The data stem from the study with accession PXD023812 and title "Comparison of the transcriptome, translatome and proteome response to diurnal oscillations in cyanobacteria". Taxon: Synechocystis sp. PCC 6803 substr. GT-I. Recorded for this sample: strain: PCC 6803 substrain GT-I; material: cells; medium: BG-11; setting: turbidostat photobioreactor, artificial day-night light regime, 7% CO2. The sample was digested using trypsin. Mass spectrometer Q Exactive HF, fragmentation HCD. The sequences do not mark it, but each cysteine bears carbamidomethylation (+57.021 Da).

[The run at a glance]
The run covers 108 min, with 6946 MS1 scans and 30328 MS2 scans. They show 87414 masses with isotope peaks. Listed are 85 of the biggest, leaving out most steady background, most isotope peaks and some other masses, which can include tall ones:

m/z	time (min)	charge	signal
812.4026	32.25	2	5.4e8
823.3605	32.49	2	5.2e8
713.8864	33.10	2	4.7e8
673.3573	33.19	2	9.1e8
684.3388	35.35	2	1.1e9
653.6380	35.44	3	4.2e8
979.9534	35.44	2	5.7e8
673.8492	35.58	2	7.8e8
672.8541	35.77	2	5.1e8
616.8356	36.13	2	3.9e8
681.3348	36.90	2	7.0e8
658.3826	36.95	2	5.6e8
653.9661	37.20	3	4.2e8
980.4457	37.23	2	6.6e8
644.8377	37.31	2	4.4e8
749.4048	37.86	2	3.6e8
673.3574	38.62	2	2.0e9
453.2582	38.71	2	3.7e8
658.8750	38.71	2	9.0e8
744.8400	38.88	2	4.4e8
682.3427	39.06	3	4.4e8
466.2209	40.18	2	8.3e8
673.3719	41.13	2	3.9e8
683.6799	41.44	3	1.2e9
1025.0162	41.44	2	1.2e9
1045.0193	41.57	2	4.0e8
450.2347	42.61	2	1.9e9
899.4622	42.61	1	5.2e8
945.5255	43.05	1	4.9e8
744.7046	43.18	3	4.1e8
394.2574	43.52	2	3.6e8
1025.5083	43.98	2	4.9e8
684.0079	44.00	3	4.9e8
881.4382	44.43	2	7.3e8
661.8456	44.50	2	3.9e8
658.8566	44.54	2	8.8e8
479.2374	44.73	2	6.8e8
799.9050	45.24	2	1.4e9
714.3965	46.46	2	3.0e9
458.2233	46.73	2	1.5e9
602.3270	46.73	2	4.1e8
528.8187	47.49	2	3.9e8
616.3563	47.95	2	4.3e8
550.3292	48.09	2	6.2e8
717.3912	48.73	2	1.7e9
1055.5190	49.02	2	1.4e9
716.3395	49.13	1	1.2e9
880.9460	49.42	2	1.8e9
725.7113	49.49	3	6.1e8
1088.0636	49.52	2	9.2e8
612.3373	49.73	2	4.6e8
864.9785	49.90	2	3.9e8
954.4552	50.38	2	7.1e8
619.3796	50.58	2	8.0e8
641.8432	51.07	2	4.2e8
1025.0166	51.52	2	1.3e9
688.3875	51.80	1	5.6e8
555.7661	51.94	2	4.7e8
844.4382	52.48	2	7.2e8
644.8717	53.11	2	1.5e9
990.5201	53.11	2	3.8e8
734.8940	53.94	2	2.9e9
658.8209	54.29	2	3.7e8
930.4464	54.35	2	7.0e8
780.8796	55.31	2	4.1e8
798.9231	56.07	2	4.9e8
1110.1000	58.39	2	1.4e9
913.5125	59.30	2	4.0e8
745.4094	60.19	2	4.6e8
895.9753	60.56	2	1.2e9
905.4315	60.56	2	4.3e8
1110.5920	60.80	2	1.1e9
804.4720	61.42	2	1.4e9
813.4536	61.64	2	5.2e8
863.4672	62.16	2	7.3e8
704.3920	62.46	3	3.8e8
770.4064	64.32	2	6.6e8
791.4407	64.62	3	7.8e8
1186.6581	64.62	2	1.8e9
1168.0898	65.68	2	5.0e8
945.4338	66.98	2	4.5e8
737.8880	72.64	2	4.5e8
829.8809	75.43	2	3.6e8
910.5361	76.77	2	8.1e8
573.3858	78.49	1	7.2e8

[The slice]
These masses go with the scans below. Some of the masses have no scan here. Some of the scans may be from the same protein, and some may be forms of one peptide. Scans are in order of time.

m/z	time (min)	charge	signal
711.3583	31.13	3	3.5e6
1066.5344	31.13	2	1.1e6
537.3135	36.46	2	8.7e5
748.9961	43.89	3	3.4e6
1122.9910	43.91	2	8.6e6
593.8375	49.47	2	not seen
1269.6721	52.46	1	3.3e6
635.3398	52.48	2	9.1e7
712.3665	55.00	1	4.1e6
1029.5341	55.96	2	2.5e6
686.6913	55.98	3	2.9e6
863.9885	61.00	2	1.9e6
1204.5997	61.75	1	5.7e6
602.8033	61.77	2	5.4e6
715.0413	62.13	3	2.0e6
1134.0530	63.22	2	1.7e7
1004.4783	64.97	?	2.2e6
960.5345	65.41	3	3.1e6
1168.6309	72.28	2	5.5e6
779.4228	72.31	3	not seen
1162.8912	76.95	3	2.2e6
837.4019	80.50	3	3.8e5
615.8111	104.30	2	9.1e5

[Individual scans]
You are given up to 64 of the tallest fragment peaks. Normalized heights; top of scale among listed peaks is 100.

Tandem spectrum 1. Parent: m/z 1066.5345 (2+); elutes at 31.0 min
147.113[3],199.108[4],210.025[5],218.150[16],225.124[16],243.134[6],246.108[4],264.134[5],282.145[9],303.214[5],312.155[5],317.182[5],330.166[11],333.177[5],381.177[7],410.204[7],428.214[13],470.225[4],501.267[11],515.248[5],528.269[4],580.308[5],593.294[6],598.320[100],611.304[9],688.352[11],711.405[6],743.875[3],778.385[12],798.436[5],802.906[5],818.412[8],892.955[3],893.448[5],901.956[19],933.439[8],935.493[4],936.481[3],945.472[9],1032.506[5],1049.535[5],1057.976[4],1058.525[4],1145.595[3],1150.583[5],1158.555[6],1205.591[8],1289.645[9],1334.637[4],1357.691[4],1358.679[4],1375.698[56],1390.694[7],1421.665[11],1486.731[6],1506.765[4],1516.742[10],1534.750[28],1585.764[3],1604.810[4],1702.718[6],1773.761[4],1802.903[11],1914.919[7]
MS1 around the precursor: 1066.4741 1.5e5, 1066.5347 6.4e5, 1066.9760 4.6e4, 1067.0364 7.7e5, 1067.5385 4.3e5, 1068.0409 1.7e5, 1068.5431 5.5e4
Hits:
#1 [Acetyl]-TVSPTTQPQTNHSLPPADAK, probability 99%
Peak annotations:
147.113 y1
199.108 int(PT)
218.150 y2
225.124 b2-H2O
243.134 b2
312.155 b3-H2O
330.166 b3
333.177 y3
381.177 int(PPAD)
428.214 int(PTTQ)
501.267 y5
528.269 b5
580.308 y6-H2O
598.320 y6
611.304 b6-H2O
688.352 y13(2+)
711.405 y7
743.875 y14-NH3(2+)
798.436 y8
802.906 y15(2+)
892.955 y17-H2O(2+)
893.448 y17-NH3(2+)
901.956 y17(2+)
935.493 y9
945.472 y18(2+)
1032.506 y10-NH3
1049.535 y10
1150.583 y11
1334.637 b12
1357.691 y13-H2O
1358.679 y13-NH3
1375.698 y13
1421.665 b13
1486.731 y14-NH3
1506.765 a14
1516.742 b14-H2O
1534.750 b14
1604.810 y15
1802.903 y17
1914.919 b18

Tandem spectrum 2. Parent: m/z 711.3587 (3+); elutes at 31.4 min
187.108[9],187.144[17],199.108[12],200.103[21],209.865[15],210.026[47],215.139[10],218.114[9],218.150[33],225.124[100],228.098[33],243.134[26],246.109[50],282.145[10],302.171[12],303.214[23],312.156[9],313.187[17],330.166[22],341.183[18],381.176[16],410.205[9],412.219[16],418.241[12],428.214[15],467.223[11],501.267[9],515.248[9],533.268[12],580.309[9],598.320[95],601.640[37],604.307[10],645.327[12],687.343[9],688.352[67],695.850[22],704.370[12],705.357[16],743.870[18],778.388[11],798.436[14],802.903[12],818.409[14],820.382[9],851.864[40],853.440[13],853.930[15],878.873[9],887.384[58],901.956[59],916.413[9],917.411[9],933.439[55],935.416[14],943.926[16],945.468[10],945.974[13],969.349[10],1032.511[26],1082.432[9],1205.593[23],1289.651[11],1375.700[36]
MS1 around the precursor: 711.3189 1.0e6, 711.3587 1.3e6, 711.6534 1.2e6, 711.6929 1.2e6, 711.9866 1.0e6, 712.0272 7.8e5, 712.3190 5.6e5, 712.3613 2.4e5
The same neutral mass as scan 1, in a different charge state and at about the same time. The peaks in common include scan 1's y5, y6, y8, y13, y13(2+), y15(2+), y17(2+) and y18(2+).
Hits:
#1 [Acetyl]-TVSPTTQPQTNHSLPPADAK, probability 90%
Peak annotations:
187.108 int(VS)
199.108 int(PT)
215.139 a2
218.150 y2
225.124 b2-H2O
243.134 b2
302.171 a3
312.156 b3-H2O
330.166 b3
381.176 int(PPAD)
428.214 int(PTTQ)
501.267 y5
580.309 y6-H2O
598.320 y6
601.640 y17(3+)
688.352 y13(2+)
705.357 parent-H2O(3+)
743.870 y14-NH3(2+)
798.436 y8
802.903 y15(2+)
901.956 y17(2+)
945.468 y18(2+)
945.974 y18(2+) iso1
1032.511 y10-NH3
1375.700 y13

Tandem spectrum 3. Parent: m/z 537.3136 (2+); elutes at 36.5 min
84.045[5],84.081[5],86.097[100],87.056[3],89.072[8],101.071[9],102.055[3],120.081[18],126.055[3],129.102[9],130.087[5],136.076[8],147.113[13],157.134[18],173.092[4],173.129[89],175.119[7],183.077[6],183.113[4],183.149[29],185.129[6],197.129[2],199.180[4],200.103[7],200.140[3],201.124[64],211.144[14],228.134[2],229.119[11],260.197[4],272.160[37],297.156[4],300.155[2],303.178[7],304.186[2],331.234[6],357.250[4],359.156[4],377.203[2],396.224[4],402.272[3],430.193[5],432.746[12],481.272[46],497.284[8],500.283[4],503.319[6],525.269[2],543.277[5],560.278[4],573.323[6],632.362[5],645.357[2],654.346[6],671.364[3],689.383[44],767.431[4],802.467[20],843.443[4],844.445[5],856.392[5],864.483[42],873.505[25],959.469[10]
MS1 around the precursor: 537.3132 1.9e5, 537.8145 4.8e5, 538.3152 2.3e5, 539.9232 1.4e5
Hits:
#1 SLAIGETAALK, probability 99%
Peak annotations:
84.045 immonium E-H2O
84.081 immonium K-NH3
86.097 immonium L/I
102.055 immonium E
129.102 y1-H2O
130.087 y1-NH3
147.113 y1
157.134 int(LA-CO)
173.092 int(TA)
173.129 a2
183.113 b2-H2O
185.129 int(LA)
201.124 b2
260.197 y2
272.160 b3
300.155 int(IGE)
331.234 y3
359.156 int(GETA)
402.272 y4
503.319 y5
632.362 y6
654.346 b7-H2O
689.383 y7
802.467 y8
873.505 y9

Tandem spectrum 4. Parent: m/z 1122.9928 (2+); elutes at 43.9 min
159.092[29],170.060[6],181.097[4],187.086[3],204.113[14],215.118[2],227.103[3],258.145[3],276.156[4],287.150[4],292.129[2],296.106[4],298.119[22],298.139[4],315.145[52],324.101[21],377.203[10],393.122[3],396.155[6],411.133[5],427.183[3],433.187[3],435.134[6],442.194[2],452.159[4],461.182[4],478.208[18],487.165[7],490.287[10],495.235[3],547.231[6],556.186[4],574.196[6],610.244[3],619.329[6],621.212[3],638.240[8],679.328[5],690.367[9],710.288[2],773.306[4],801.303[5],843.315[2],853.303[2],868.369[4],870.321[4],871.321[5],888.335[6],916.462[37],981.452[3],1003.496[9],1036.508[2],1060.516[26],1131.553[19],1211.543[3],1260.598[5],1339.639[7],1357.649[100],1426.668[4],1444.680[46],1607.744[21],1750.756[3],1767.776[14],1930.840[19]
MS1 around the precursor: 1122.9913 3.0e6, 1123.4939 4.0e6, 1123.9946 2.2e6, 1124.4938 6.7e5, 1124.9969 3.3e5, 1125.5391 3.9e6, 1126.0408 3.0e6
Hits:
#1 WQYCYSPEAGSPEAELTEK, probability 99%
Peak annotations:
159.092 immonium W
227.103 int(PE)
258.145 y2-H2O
276.156 y2
287.150 a2
292.129 int(QY)
296.106 int(YC-CO)
298.119 b2-NH3
298.139 int(PEA)
315.145 b2
324.101 int(YC)
377.203 y3
393.122 int(CYS-H2O)
411.133 int(CYS)
427.183 int(PEAE)
442.194 int(PEAGS)
452.159 int(QYC)
461.182 b3-NH3
478.208 b3
487.165 int(YCY)
490.287 y4
574.196 int(YCYS)
610.244 a4
619.329 y5
621.212 b4-NH3
638.240 b4
679.328 y13(2+)
690.367 y6
773.306 a5
801.303 b5
870.321 b6-H2O
888.335 b6
916.462 y8
1003.496 y9
1060.516 y10
1131.553 y11
1260.598 y12
1339.639 y13-H2O
1357.649 y13
1426.668 y14-H2O
1444.680 y14
1607.744 y15
1750.756 y16-NH3
1767.776 y16
1930.840 y17

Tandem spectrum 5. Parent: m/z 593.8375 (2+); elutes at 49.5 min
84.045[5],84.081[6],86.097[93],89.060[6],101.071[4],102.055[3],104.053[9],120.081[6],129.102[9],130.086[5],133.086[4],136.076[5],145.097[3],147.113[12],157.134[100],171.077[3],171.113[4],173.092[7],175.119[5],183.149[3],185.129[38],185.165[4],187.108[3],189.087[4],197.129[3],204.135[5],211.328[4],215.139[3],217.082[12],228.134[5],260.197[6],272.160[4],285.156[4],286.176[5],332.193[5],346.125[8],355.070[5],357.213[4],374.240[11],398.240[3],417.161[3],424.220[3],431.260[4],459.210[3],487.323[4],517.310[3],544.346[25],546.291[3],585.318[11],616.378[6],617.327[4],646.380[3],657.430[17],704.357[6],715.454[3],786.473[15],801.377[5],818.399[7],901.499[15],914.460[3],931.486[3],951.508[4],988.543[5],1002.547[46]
Hits:
#1 AITDELGLNLK, probability 99%
Peak annotations:
84.045 immonium E-H2O
84.081 immonium K-NH3
86.097 immonium L/I
102.055 immonium E
129.102 y1-H2O
130.086 y1-NH3
147.113 y1
157.134 a2
171.113 int(LG)
185.129 b2
189.087 int(TD-CO)
197.129 int(IT-H2O)
215.139 int(IT)
217.082 int(TD)
228.134 int(LN)
260.197 y2
285.156 int(GLN)
286.176 b3
346.125 int(TDE)
357.213 y3-NH3
374.240 y3
398.240 int(LGLN)
459.210 int(ITDE)
487.323 y4
544.346 y5
657.430 y6
786.473 y7
901.499 y8
1002.547 y9

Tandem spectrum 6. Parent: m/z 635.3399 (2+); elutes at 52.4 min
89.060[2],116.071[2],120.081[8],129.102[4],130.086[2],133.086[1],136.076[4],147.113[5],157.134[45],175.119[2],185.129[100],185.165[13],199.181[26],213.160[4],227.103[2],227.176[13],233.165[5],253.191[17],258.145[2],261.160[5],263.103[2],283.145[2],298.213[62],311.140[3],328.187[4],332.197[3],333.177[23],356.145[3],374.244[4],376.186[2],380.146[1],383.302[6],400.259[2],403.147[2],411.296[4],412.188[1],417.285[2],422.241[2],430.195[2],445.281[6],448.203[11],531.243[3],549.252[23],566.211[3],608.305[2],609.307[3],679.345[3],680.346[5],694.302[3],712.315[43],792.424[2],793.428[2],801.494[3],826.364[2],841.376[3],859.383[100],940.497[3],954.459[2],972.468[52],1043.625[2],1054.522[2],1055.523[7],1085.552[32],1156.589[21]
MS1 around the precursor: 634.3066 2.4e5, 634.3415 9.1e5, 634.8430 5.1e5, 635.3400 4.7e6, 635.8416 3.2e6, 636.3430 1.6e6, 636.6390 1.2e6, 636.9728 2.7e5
Hits:
#1 IALLFYTDGEK, probability 99%
Peak annotations:
120.081 immonium F
129.102 y1-H2O
130.086 y1-NH3
136.076 immonium Y
147.113 y1
157.134 a2
185.129 b2
199.181 int(LL-CO)
227.176 int(LL)
233.165 int(LF-CO)
258.145 y2-H2O
261.160 int(LF)
283.145 int(FY-CO)
298.213 b3
311.140 int(FY)
333.177 y3
374.244 int(LLF)
380.146 int(YTD)
383.302 a4
403.147 int(TDGE)
411.296 b4
412.188 int(FYT)
430.195 y7(2+)
445.281 int(ALLF)
448.203 y4
531.243 y5-H2O
549.252 y5
694.302 y6-H2O
712.315 y6
841.376 y7-H2O
859.383 y7
954.459 y8-H2O
972.468 y8
1085.552 y9
1156.589 y10
Probable second peptide in the scan: IVDFLAGEFQK, 2+, precursor 633.84. Ions: b2 213.160, b3 328.187, y3 422.241, y5 608.305, y6 679.345, y7 792.424, y9 1054.522

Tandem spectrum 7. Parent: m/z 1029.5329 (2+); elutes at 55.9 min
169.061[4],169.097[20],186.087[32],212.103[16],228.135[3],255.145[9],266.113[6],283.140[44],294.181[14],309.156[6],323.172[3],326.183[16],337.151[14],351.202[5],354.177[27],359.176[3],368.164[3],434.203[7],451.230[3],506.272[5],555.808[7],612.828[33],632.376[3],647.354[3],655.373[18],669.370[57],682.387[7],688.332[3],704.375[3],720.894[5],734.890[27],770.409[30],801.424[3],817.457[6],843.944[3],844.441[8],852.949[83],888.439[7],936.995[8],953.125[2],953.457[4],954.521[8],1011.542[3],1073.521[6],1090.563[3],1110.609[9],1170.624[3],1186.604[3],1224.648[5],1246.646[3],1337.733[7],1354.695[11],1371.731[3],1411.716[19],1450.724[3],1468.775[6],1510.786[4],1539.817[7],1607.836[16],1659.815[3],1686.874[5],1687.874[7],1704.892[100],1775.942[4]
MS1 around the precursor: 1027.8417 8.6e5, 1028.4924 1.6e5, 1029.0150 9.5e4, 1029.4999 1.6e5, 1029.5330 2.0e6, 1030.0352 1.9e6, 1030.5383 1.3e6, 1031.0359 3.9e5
Hits:
#1 ANPAPPVGPALGQHGVNIMAF, probability 98%
Peak annotations:
169.061 b2-NH3
169.097 int(PA)
186.087 b2
212.103 int(NP)
228.135 int(NI)
255.145 a3
266.113 b3-NH3
283.140 b3
294.181 int(PPV)
326.183 a4
337.151 b4-NH3
351.202 int(PPVG)
354.177 b4
359.176 int(NIM)
368.164 y3
434.203 b5-NH3
451.230 b5
647.354 b7
704.375 b8
801.424 b9
844.441 y17-NH3(2+)
852.949 y17(2+)
888.439 y8
936.995 y19(2+)
1073.521 y10
1170.624 b13
1186.604 y11
1354.695 y13
1411.716 y14
1510.786 y15
1607.836 y16
1687.874 y17-NH3
1704.892 y17
1775.942 y18

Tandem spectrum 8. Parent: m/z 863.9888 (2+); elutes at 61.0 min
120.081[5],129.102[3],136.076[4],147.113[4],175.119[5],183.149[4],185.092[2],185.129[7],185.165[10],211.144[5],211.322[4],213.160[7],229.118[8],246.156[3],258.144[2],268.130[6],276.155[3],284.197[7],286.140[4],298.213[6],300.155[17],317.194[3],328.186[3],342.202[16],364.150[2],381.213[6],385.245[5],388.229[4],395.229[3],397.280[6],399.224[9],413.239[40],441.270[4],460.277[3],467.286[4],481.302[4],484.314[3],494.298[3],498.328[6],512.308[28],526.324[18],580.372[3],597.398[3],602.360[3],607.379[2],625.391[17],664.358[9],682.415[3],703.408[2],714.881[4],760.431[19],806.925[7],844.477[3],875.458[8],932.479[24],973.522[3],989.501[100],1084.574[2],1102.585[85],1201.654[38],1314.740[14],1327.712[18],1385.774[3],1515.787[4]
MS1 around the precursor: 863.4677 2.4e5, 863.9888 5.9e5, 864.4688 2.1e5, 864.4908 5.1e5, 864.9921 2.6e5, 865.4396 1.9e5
Hits:
#1 IDLALVLGGDGTTLAAAR, probability 99%
Peak annotations:
175.119 y1
185.129 int(LA)
185.165 int(LV-CO)
213.160 int(LV)
229.118 b2
246.156 y2
284.197 int(ALV)
298.213 int(LAL)
300.155 int(DLA)
317.194 y3
342.202 b3
385.245 a4
388.229 y4
395.229 b4-H2O
397.280 int(LALV)
413.239 b4
498.328 a5
526.324 b5
597.398 a6
602.360 y6
607.379 b6-H2O
625.391 b6
703.408 y7
760.431 y8
875.458 y9
932.479 y10
989.501 y11
1084.574 y12-H2O
1102.585 y12
1201.654 y13
1314.740 y14
1385.774 y15

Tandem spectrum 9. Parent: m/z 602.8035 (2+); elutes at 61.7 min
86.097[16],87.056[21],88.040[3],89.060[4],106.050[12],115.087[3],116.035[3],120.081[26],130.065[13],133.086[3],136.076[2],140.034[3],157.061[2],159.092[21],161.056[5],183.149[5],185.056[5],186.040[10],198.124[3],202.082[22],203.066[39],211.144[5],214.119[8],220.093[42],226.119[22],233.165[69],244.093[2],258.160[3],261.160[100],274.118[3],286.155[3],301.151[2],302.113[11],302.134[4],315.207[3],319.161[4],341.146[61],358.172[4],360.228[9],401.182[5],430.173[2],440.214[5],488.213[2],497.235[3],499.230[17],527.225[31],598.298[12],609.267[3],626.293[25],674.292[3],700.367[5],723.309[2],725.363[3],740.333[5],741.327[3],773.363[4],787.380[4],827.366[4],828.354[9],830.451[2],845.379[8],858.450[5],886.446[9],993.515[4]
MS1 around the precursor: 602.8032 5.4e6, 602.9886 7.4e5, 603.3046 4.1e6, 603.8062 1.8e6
Hits:
#1 FLVPQDWVNS, probability 99%
Peak annotations:
86.097 immonium L/I
87.056 immonium N
88.040 y1-H2O
106.050 y1
120.081 immonium F
159.092 immonium W
198.124 int(PQ-CO)
202.082 y2-H2O
203.066 y2-NH3
214.119 int(VN)
220.093 y2
226.119 int(PQ)
233.165 a2
244.093 int(QD)
258.160 int(WV-CO)
261.160 b2
274.118 int(DW-CO)
286.155 int(WV)
301.151 y3-H2O
302.113 int(DW)
302.134 y3-NH3
319.161 y3
341.146 int(PQD)
360.228 b3
401.182 int(DWV)
430.173 int(QDW)
440.214 int(VPQD)
488.213 y4-NH3
527.225 int(PQDW)
626.293 int(PQDWV)
700.367 b6
740.333 int(PQDWVN)
827.366 y7-H2O
828.354 y7-NH3
845.379 y7
858.450 a7
886.446 b7

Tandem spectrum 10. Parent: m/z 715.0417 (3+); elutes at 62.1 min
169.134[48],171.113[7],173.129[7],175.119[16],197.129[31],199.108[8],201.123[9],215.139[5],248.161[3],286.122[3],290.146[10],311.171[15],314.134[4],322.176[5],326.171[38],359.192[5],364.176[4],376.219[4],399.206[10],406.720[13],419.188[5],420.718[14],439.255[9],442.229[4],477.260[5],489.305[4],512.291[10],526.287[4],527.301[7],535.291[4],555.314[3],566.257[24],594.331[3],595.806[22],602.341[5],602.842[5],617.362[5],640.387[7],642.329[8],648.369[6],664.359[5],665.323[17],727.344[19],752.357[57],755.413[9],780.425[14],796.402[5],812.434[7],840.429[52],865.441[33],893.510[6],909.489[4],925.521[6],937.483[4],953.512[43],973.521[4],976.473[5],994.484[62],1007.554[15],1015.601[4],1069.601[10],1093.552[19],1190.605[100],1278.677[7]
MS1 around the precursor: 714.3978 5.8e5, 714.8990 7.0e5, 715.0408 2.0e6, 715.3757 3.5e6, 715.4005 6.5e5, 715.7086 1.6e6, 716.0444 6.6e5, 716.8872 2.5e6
Hits:
#1 [Delta:H(2)C(2)]-TADKPGMIIPVEISVFEDR, probability 75%
Peak annotations:
169.134 int(PV-CO)
171.113 a2
173.129 int(IS-CO)
175.119 y1
197.129 int(PV)
199.108 b2
201.123 int(IS)
286.122 int(PGM)
290.146 y2
314.134 b3
326.171 int(PVE)
364.176 b7(2+)
399.206 int(PGMI)
419.188 y3
420.718 b8(2+)
439.255 int(IPVE)
442.229 b4
477.260 b9(2+)
512.291 int(PGMII)
526.287 int(PVEIS)
566.257 y4
595.806 y10(2+)
665.323 y5
727.344 b7
752.357 y6
780.425 b15-H2O(2+)
812.434 a8
840.429 b8
865.441 y7
925.521 a9
953.512 b9
976.473 y8-H2O
994.484 y8
1093.552 y9
1190.605 y10
1278.677 b12

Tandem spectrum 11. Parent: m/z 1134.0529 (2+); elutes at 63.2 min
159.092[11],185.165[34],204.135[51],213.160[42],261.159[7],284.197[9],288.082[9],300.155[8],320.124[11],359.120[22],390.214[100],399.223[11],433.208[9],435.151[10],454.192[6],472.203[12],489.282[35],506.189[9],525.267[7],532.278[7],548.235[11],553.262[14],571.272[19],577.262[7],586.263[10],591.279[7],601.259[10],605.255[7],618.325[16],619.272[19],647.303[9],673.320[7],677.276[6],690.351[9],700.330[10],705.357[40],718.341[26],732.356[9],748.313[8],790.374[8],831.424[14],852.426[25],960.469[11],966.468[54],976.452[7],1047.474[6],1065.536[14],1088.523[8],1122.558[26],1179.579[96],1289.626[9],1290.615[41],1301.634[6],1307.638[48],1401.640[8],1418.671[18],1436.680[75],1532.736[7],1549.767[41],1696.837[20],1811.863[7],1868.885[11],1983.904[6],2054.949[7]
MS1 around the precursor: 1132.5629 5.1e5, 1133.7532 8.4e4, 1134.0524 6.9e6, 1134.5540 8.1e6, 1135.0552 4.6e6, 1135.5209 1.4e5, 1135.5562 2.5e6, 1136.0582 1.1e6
Hits:
#1 VLADGDFLEQGGVNFSEVWGK, probability 99%
Peak annotations:
159.092 immonium W
185.165 a2
204.135 y2
213.160 b2
261.159 int(FL)
284.197 b3
288.082 int(DGD)
300.155 int(LAD)
320.124 int(GDF)
359.120 int(ADGD)
390.214 y3
399.223 b4
433.208 int(GDFL)
435.151 int(DGDF)
489.282 y4
553.262 b6-H2O
571.272 b6
618.325 y5
690.351 a7
700.330 b7-H2O
705.357 y6
718.341 b7
831.424 b8
852.426 y7
960.469 b9
966.468 y8
1065.536 y9
1088.523 b10
1122.558 y10
1179.579 y11
1289.626 y12-H2O
1290.615 y12-NH3
1301.634 b13
1307.638 y12
1418.671 y13-H2O
1436.680 y13
1532.736 y14-NH3
1549.767 y14
1696.837 y15
1811.863 y16
1868.885 y17
1983.904 y18
2054.949 y19

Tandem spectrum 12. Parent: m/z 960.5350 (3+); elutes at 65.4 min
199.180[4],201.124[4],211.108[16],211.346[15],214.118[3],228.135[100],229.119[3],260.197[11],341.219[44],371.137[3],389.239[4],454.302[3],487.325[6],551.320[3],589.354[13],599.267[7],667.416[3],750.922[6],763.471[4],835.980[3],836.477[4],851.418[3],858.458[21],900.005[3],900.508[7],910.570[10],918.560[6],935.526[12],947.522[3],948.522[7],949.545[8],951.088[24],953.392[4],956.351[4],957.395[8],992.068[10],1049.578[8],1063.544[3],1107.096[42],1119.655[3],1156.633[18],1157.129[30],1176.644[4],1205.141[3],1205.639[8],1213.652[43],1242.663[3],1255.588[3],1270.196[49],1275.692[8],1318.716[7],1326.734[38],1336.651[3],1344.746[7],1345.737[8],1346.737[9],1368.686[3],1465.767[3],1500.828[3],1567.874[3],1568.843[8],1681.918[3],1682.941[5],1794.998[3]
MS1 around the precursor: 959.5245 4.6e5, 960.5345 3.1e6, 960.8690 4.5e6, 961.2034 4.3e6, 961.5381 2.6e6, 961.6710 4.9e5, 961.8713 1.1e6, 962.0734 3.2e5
Hits:
#1 VQILNVN[Deamidated]DLAQAVRPIYLPGDSLELK, probability 99%
Peak annotations:
201.124 int(SL)
211.108 b2-NH3
214.118 int(NV)
228.135 b2
229.119 int(DL)
260.197 y2
341.219 b3
389.239 y3
454.302 b4
551.320 b5-NH3
589.354 y5
599.267 int(PGDSLE)
667.416 b6
750.922 y13(2+)
835.980 y15(2+)
836.477 y15(2+) iso1
858.458 y8
900.005 y16(2+)
935.526 y17(2+)
992.068 y18(2+)
1049.578 y19(2+)
1107.096 y20(2+)
1156.633 y21(2+)
1157.129 y21(2+) iso1
1205.141 y22-NH3(2+)
1205.639 y22-NH3(2+) iso1
1213.652 y22(2+)
1270.196 y23(2+)
1326.734 y24(2+)
1344.746 y12
1500.828 y13

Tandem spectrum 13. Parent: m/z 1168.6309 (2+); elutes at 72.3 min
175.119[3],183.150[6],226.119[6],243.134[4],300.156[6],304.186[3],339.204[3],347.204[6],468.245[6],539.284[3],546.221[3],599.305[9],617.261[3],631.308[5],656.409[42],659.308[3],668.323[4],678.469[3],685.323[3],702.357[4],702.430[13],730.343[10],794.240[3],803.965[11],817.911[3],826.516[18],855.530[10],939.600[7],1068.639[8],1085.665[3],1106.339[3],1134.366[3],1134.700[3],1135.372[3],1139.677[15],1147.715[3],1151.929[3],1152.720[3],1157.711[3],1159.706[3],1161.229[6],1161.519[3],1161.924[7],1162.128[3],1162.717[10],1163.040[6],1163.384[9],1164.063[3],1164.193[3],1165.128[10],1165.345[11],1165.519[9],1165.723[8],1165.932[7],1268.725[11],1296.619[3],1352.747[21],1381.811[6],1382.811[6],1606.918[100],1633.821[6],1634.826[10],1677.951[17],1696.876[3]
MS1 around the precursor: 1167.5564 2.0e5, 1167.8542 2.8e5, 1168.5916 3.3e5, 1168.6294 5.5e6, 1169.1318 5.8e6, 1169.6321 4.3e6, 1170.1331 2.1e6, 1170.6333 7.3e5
Hits:
#1 MDLEGLAPQLEAEIGIPIVTAR, probability 99%
Peak annotations:
175.119 y1
226.119 int(PQ)
243.134 int(LE)
300.156 int(LEG)
339.204 int(PQL)
347.204 y3
468.245 int(PQLE)
539.284 int(PQLEA)
546.221 b5
631.308 a6
656.409 y6
659.308 b6
668.323 int(PQLEAE)
730.343 b7
803.965 y15(2+)
826.516 y8
939.600 y9
1068.639 y10
1139.677 y11
1268.725 y12
1381.811 y13
1382.811 y13 iso1
1606.918 y15
1677.951 y16

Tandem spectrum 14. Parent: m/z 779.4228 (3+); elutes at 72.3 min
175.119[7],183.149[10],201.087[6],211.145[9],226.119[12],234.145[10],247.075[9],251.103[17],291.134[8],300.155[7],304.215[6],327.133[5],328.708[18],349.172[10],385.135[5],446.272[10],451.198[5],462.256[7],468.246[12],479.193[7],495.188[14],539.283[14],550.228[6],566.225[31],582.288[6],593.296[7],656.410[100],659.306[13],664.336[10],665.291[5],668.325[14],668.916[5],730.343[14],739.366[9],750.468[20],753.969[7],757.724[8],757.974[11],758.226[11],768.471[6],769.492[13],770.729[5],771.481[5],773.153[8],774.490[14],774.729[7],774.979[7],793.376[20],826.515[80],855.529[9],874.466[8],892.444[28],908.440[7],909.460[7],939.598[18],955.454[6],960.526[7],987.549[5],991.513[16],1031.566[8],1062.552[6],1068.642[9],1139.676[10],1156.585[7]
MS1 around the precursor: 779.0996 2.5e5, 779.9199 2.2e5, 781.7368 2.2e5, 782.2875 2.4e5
Same neutral mass as scan 13, at another charge and at about the same time. Shared peaks include scan 13's b6, b7, y1, y6, y8, y9, y10 and y11.
Hits:
#1 MDLEGLAPQLEAEIGIPIVTAR, probability 99%
Peak annotations:
175.119 y1
247.075 b2
300.155 int(LEG)
328.708 y6(2+)
446.272 y4
468.246 int(PQLE)
539.283 int(PQLEA)
656.410 y6
659.306 b6
668.325 int(PQLEAE)
730.343 b7
769.492 y7
826.515 y8
939.598 y9
955.454 b9
1068.642 y10
1139.676 y11

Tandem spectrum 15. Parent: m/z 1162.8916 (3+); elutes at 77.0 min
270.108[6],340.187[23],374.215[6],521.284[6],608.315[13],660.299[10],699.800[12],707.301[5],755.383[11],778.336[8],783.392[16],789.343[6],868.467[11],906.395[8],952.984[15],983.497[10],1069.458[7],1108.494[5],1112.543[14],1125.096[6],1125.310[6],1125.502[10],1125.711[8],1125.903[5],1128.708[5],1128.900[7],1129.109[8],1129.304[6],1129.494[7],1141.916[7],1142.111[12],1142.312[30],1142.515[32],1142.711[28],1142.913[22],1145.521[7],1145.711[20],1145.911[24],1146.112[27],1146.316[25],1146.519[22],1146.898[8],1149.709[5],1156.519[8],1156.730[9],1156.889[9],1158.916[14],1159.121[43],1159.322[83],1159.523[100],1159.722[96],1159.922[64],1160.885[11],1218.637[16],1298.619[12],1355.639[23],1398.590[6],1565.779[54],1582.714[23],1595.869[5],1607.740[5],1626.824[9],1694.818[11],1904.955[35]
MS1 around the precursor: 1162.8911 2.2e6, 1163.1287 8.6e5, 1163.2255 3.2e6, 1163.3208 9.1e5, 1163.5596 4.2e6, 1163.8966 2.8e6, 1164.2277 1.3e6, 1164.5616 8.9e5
Hits:
#1 GPDPN[Deamidated]GPAAQYSNQLAPIEPLGWEDLFSFAQR, probability 90%
Peak annotations:
270.108 b3
340.187 int(PIE)
374.215 y3
521.284 y4
608.315 y5
707.301 b8
755.383 y6
778.336 b9
783.392 y13(2+)
868.467 y7
906.395 b10
952.984 y16(2+)
983.497 y8
1069.458 b11
1112.543 y9
1156.889 parent-H2O(3+)
1298.619 y10
1355.639 y11
1398.590 b14
1565.779 y13
1582.714 b16
1694.818 y14
1904.955 y16

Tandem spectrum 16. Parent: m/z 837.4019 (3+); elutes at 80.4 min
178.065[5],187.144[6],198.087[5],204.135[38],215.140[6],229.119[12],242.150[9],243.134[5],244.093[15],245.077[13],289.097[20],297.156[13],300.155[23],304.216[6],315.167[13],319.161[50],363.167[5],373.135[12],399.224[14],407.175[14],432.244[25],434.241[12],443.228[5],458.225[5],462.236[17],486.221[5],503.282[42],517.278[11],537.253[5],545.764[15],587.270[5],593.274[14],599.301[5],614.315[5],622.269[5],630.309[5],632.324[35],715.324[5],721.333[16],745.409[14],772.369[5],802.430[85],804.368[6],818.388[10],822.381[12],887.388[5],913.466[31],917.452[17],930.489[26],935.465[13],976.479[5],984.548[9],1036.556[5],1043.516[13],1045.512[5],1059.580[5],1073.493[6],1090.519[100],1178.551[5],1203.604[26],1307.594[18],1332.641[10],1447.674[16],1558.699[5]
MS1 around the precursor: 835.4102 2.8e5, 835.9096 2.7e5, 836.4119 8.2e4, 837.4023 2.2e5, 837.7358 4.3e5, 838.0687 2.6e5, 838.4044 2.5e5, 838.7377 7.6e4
Hits:
#1 VSQFMQTLQDEICQGLEALDGK, probability 99%
Peak annotations:
187.144 int(TL-CO)
204.135 y2
215.140 int(TL)
229.119 int(LD)
242.150 int(LQ)
243.134 int(EI)
244.093 int(QD)
245.077 int(DE)
289.097 int(CQ)
297.156 b3-H2O
300.155 int(GLE)
315.167 b3
319.161 y3
363.167 int(SQF)
373.135 int(QDE)
407.175 int(QFM)
432.244 y4
434.241 a4
458.225 int(TLQD)
462.236 b4
486.221 int(LQDE)
503.282 y5
537.253 y10-NH3(2+)
545.764 y10(2+)
593.274 b5
614.315 y6-H2O
632.324 y6
721.333 b6
745.409 y7
802.430 y8
804.368 b7-H2O
822.381 b7
913.466 y9-NH3
917.452 b8-H2O
930.489 y9
935.465 b8
1045.512 b9-H2O
1073.493 y10-NH3
1090.519 y10
1178.551 b10
1203.604 y11
1307.594 b11
1332.641 y12
1447.674 y13
1558.699 y14-NH3

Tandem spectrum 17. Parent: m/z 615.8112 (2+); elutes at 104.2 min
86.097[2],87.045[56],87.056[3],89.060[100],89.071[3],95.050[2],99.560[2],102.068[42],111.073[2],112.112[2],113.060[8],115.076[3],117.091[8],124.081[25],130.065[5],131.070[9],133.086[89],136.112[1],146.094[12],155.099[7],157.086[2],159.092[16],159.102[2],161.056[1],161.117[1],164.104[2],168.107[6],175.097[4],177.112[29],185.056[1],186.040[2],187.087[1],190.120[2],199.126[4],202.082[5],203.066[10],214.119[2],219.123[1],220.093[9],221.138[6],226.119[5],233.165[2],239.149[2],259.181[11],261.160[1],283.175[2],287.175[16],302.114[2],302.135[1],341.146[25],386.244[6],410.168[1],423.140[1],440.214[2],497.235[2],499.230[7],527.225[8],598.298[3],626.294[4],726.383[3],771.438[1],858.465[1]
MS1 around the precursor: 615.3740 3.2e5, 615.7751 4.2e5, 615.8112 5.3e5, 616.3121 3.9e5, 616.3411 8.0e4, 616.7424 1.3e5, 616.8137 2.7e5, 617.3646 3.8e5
Hits:
#1 [Delta:H(2)C(2)]-FLVPQDWVNS, probability 35%
Peak annotations:
86.097 immonium L/I
87.056 immonium N
146.094 a1
159.092 immonium W
202.082 y2-H2O
203.066 y2-NH3
220.093 y2
259.181 a2
287.175 b2
302.135 y3-NH3
386.244 b3
726.383 b6

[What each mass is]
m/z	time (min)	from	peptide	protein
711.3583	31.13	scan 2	[Acetyl]-TVSPTTQPQTNHSLPPADAK	hemF
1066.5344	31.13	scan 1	[Acetyl]-TVSPTTQPQTNHSLPPADAK	hemF
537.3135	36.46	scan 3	SLAIGETAALK	Slr2084 protein (P73909)
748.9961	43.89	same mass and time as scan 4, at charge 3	WQYCYSPEAGSPEAELTEK	hemF
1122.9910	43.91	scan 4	WQYCYSPEAGSPEAELTEK	hemF
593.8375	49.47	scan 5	AITDELGLNLK	Slr2084 protein (P73909)
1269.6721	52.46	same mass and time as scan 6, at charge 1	IALLFYTDGEK	rplB
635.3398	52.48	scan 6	IALLFYTDGEK	rplB
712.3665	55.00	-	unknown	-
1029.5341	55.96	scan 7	ANPAPPVGPALGQHGVNIMAF	rplK
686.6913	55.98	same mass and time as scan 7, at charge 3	ANPAPPVGPALGQHGVNIMAF	rplK
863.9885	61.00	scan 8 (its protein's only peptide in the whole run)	IDLALVLGGDGTTLAAAR	nadK1 (rests on one peptide)
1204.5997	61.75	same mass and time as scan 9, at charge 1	FLVPQDWVNS	hemF
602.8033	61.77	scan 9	FLVPQDWVNS	hemF
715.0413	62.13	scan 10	[Delta:H(2)C(2)]-TADKPGMIIPVEISVFEDR (uncertain)	rplK, if the peptide is right
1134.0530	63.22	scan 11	VLADGDFLEQGGVNFSEVWGK	hemF
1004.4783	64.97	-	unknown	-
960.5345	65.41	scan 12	VQILNVN[Deamidated]DLAQAVRPIYLPGDSLELK	slr1972
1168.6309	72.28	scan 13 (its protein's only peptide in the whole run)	MDLEGLAPQLEAEIGIPIVTAR	chlN (rests on one peptide)
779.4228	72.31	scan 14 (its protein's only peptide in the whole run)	MDLEGLAPQLEAEIGIPIVTAR	chlN (rests on one peptide)
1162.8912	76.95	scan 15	GPDPN[Deamidated]GPAAQYSNQLAPIEPLGWEDLFSFAQR	hemF
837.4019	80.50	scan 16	VSQFMQTLQDEICQGLEALDGK	hemF
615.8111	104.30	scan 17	[Delta:H(2)C(2)]-FLVPQDWVNS (only a guess)	hemF, if the peptide is right

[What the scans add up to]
- Scans 1, 2, 4, 9, 11, 15 and 16: 6 peptides of Oxygen-dependent coproporphyrinogen-III oxidase (hemF, P72848). These scans cover residues 2-21, 24-45, 65-85, 211-242 and 312-340 of its 340 residues. Scan 17 may belong here too.
- Scans 3 and 5: 2 peptides of Slr2084 protein (slr2084, P73909). These scans cover residues 76-86 and 201-211 of its 221 residues.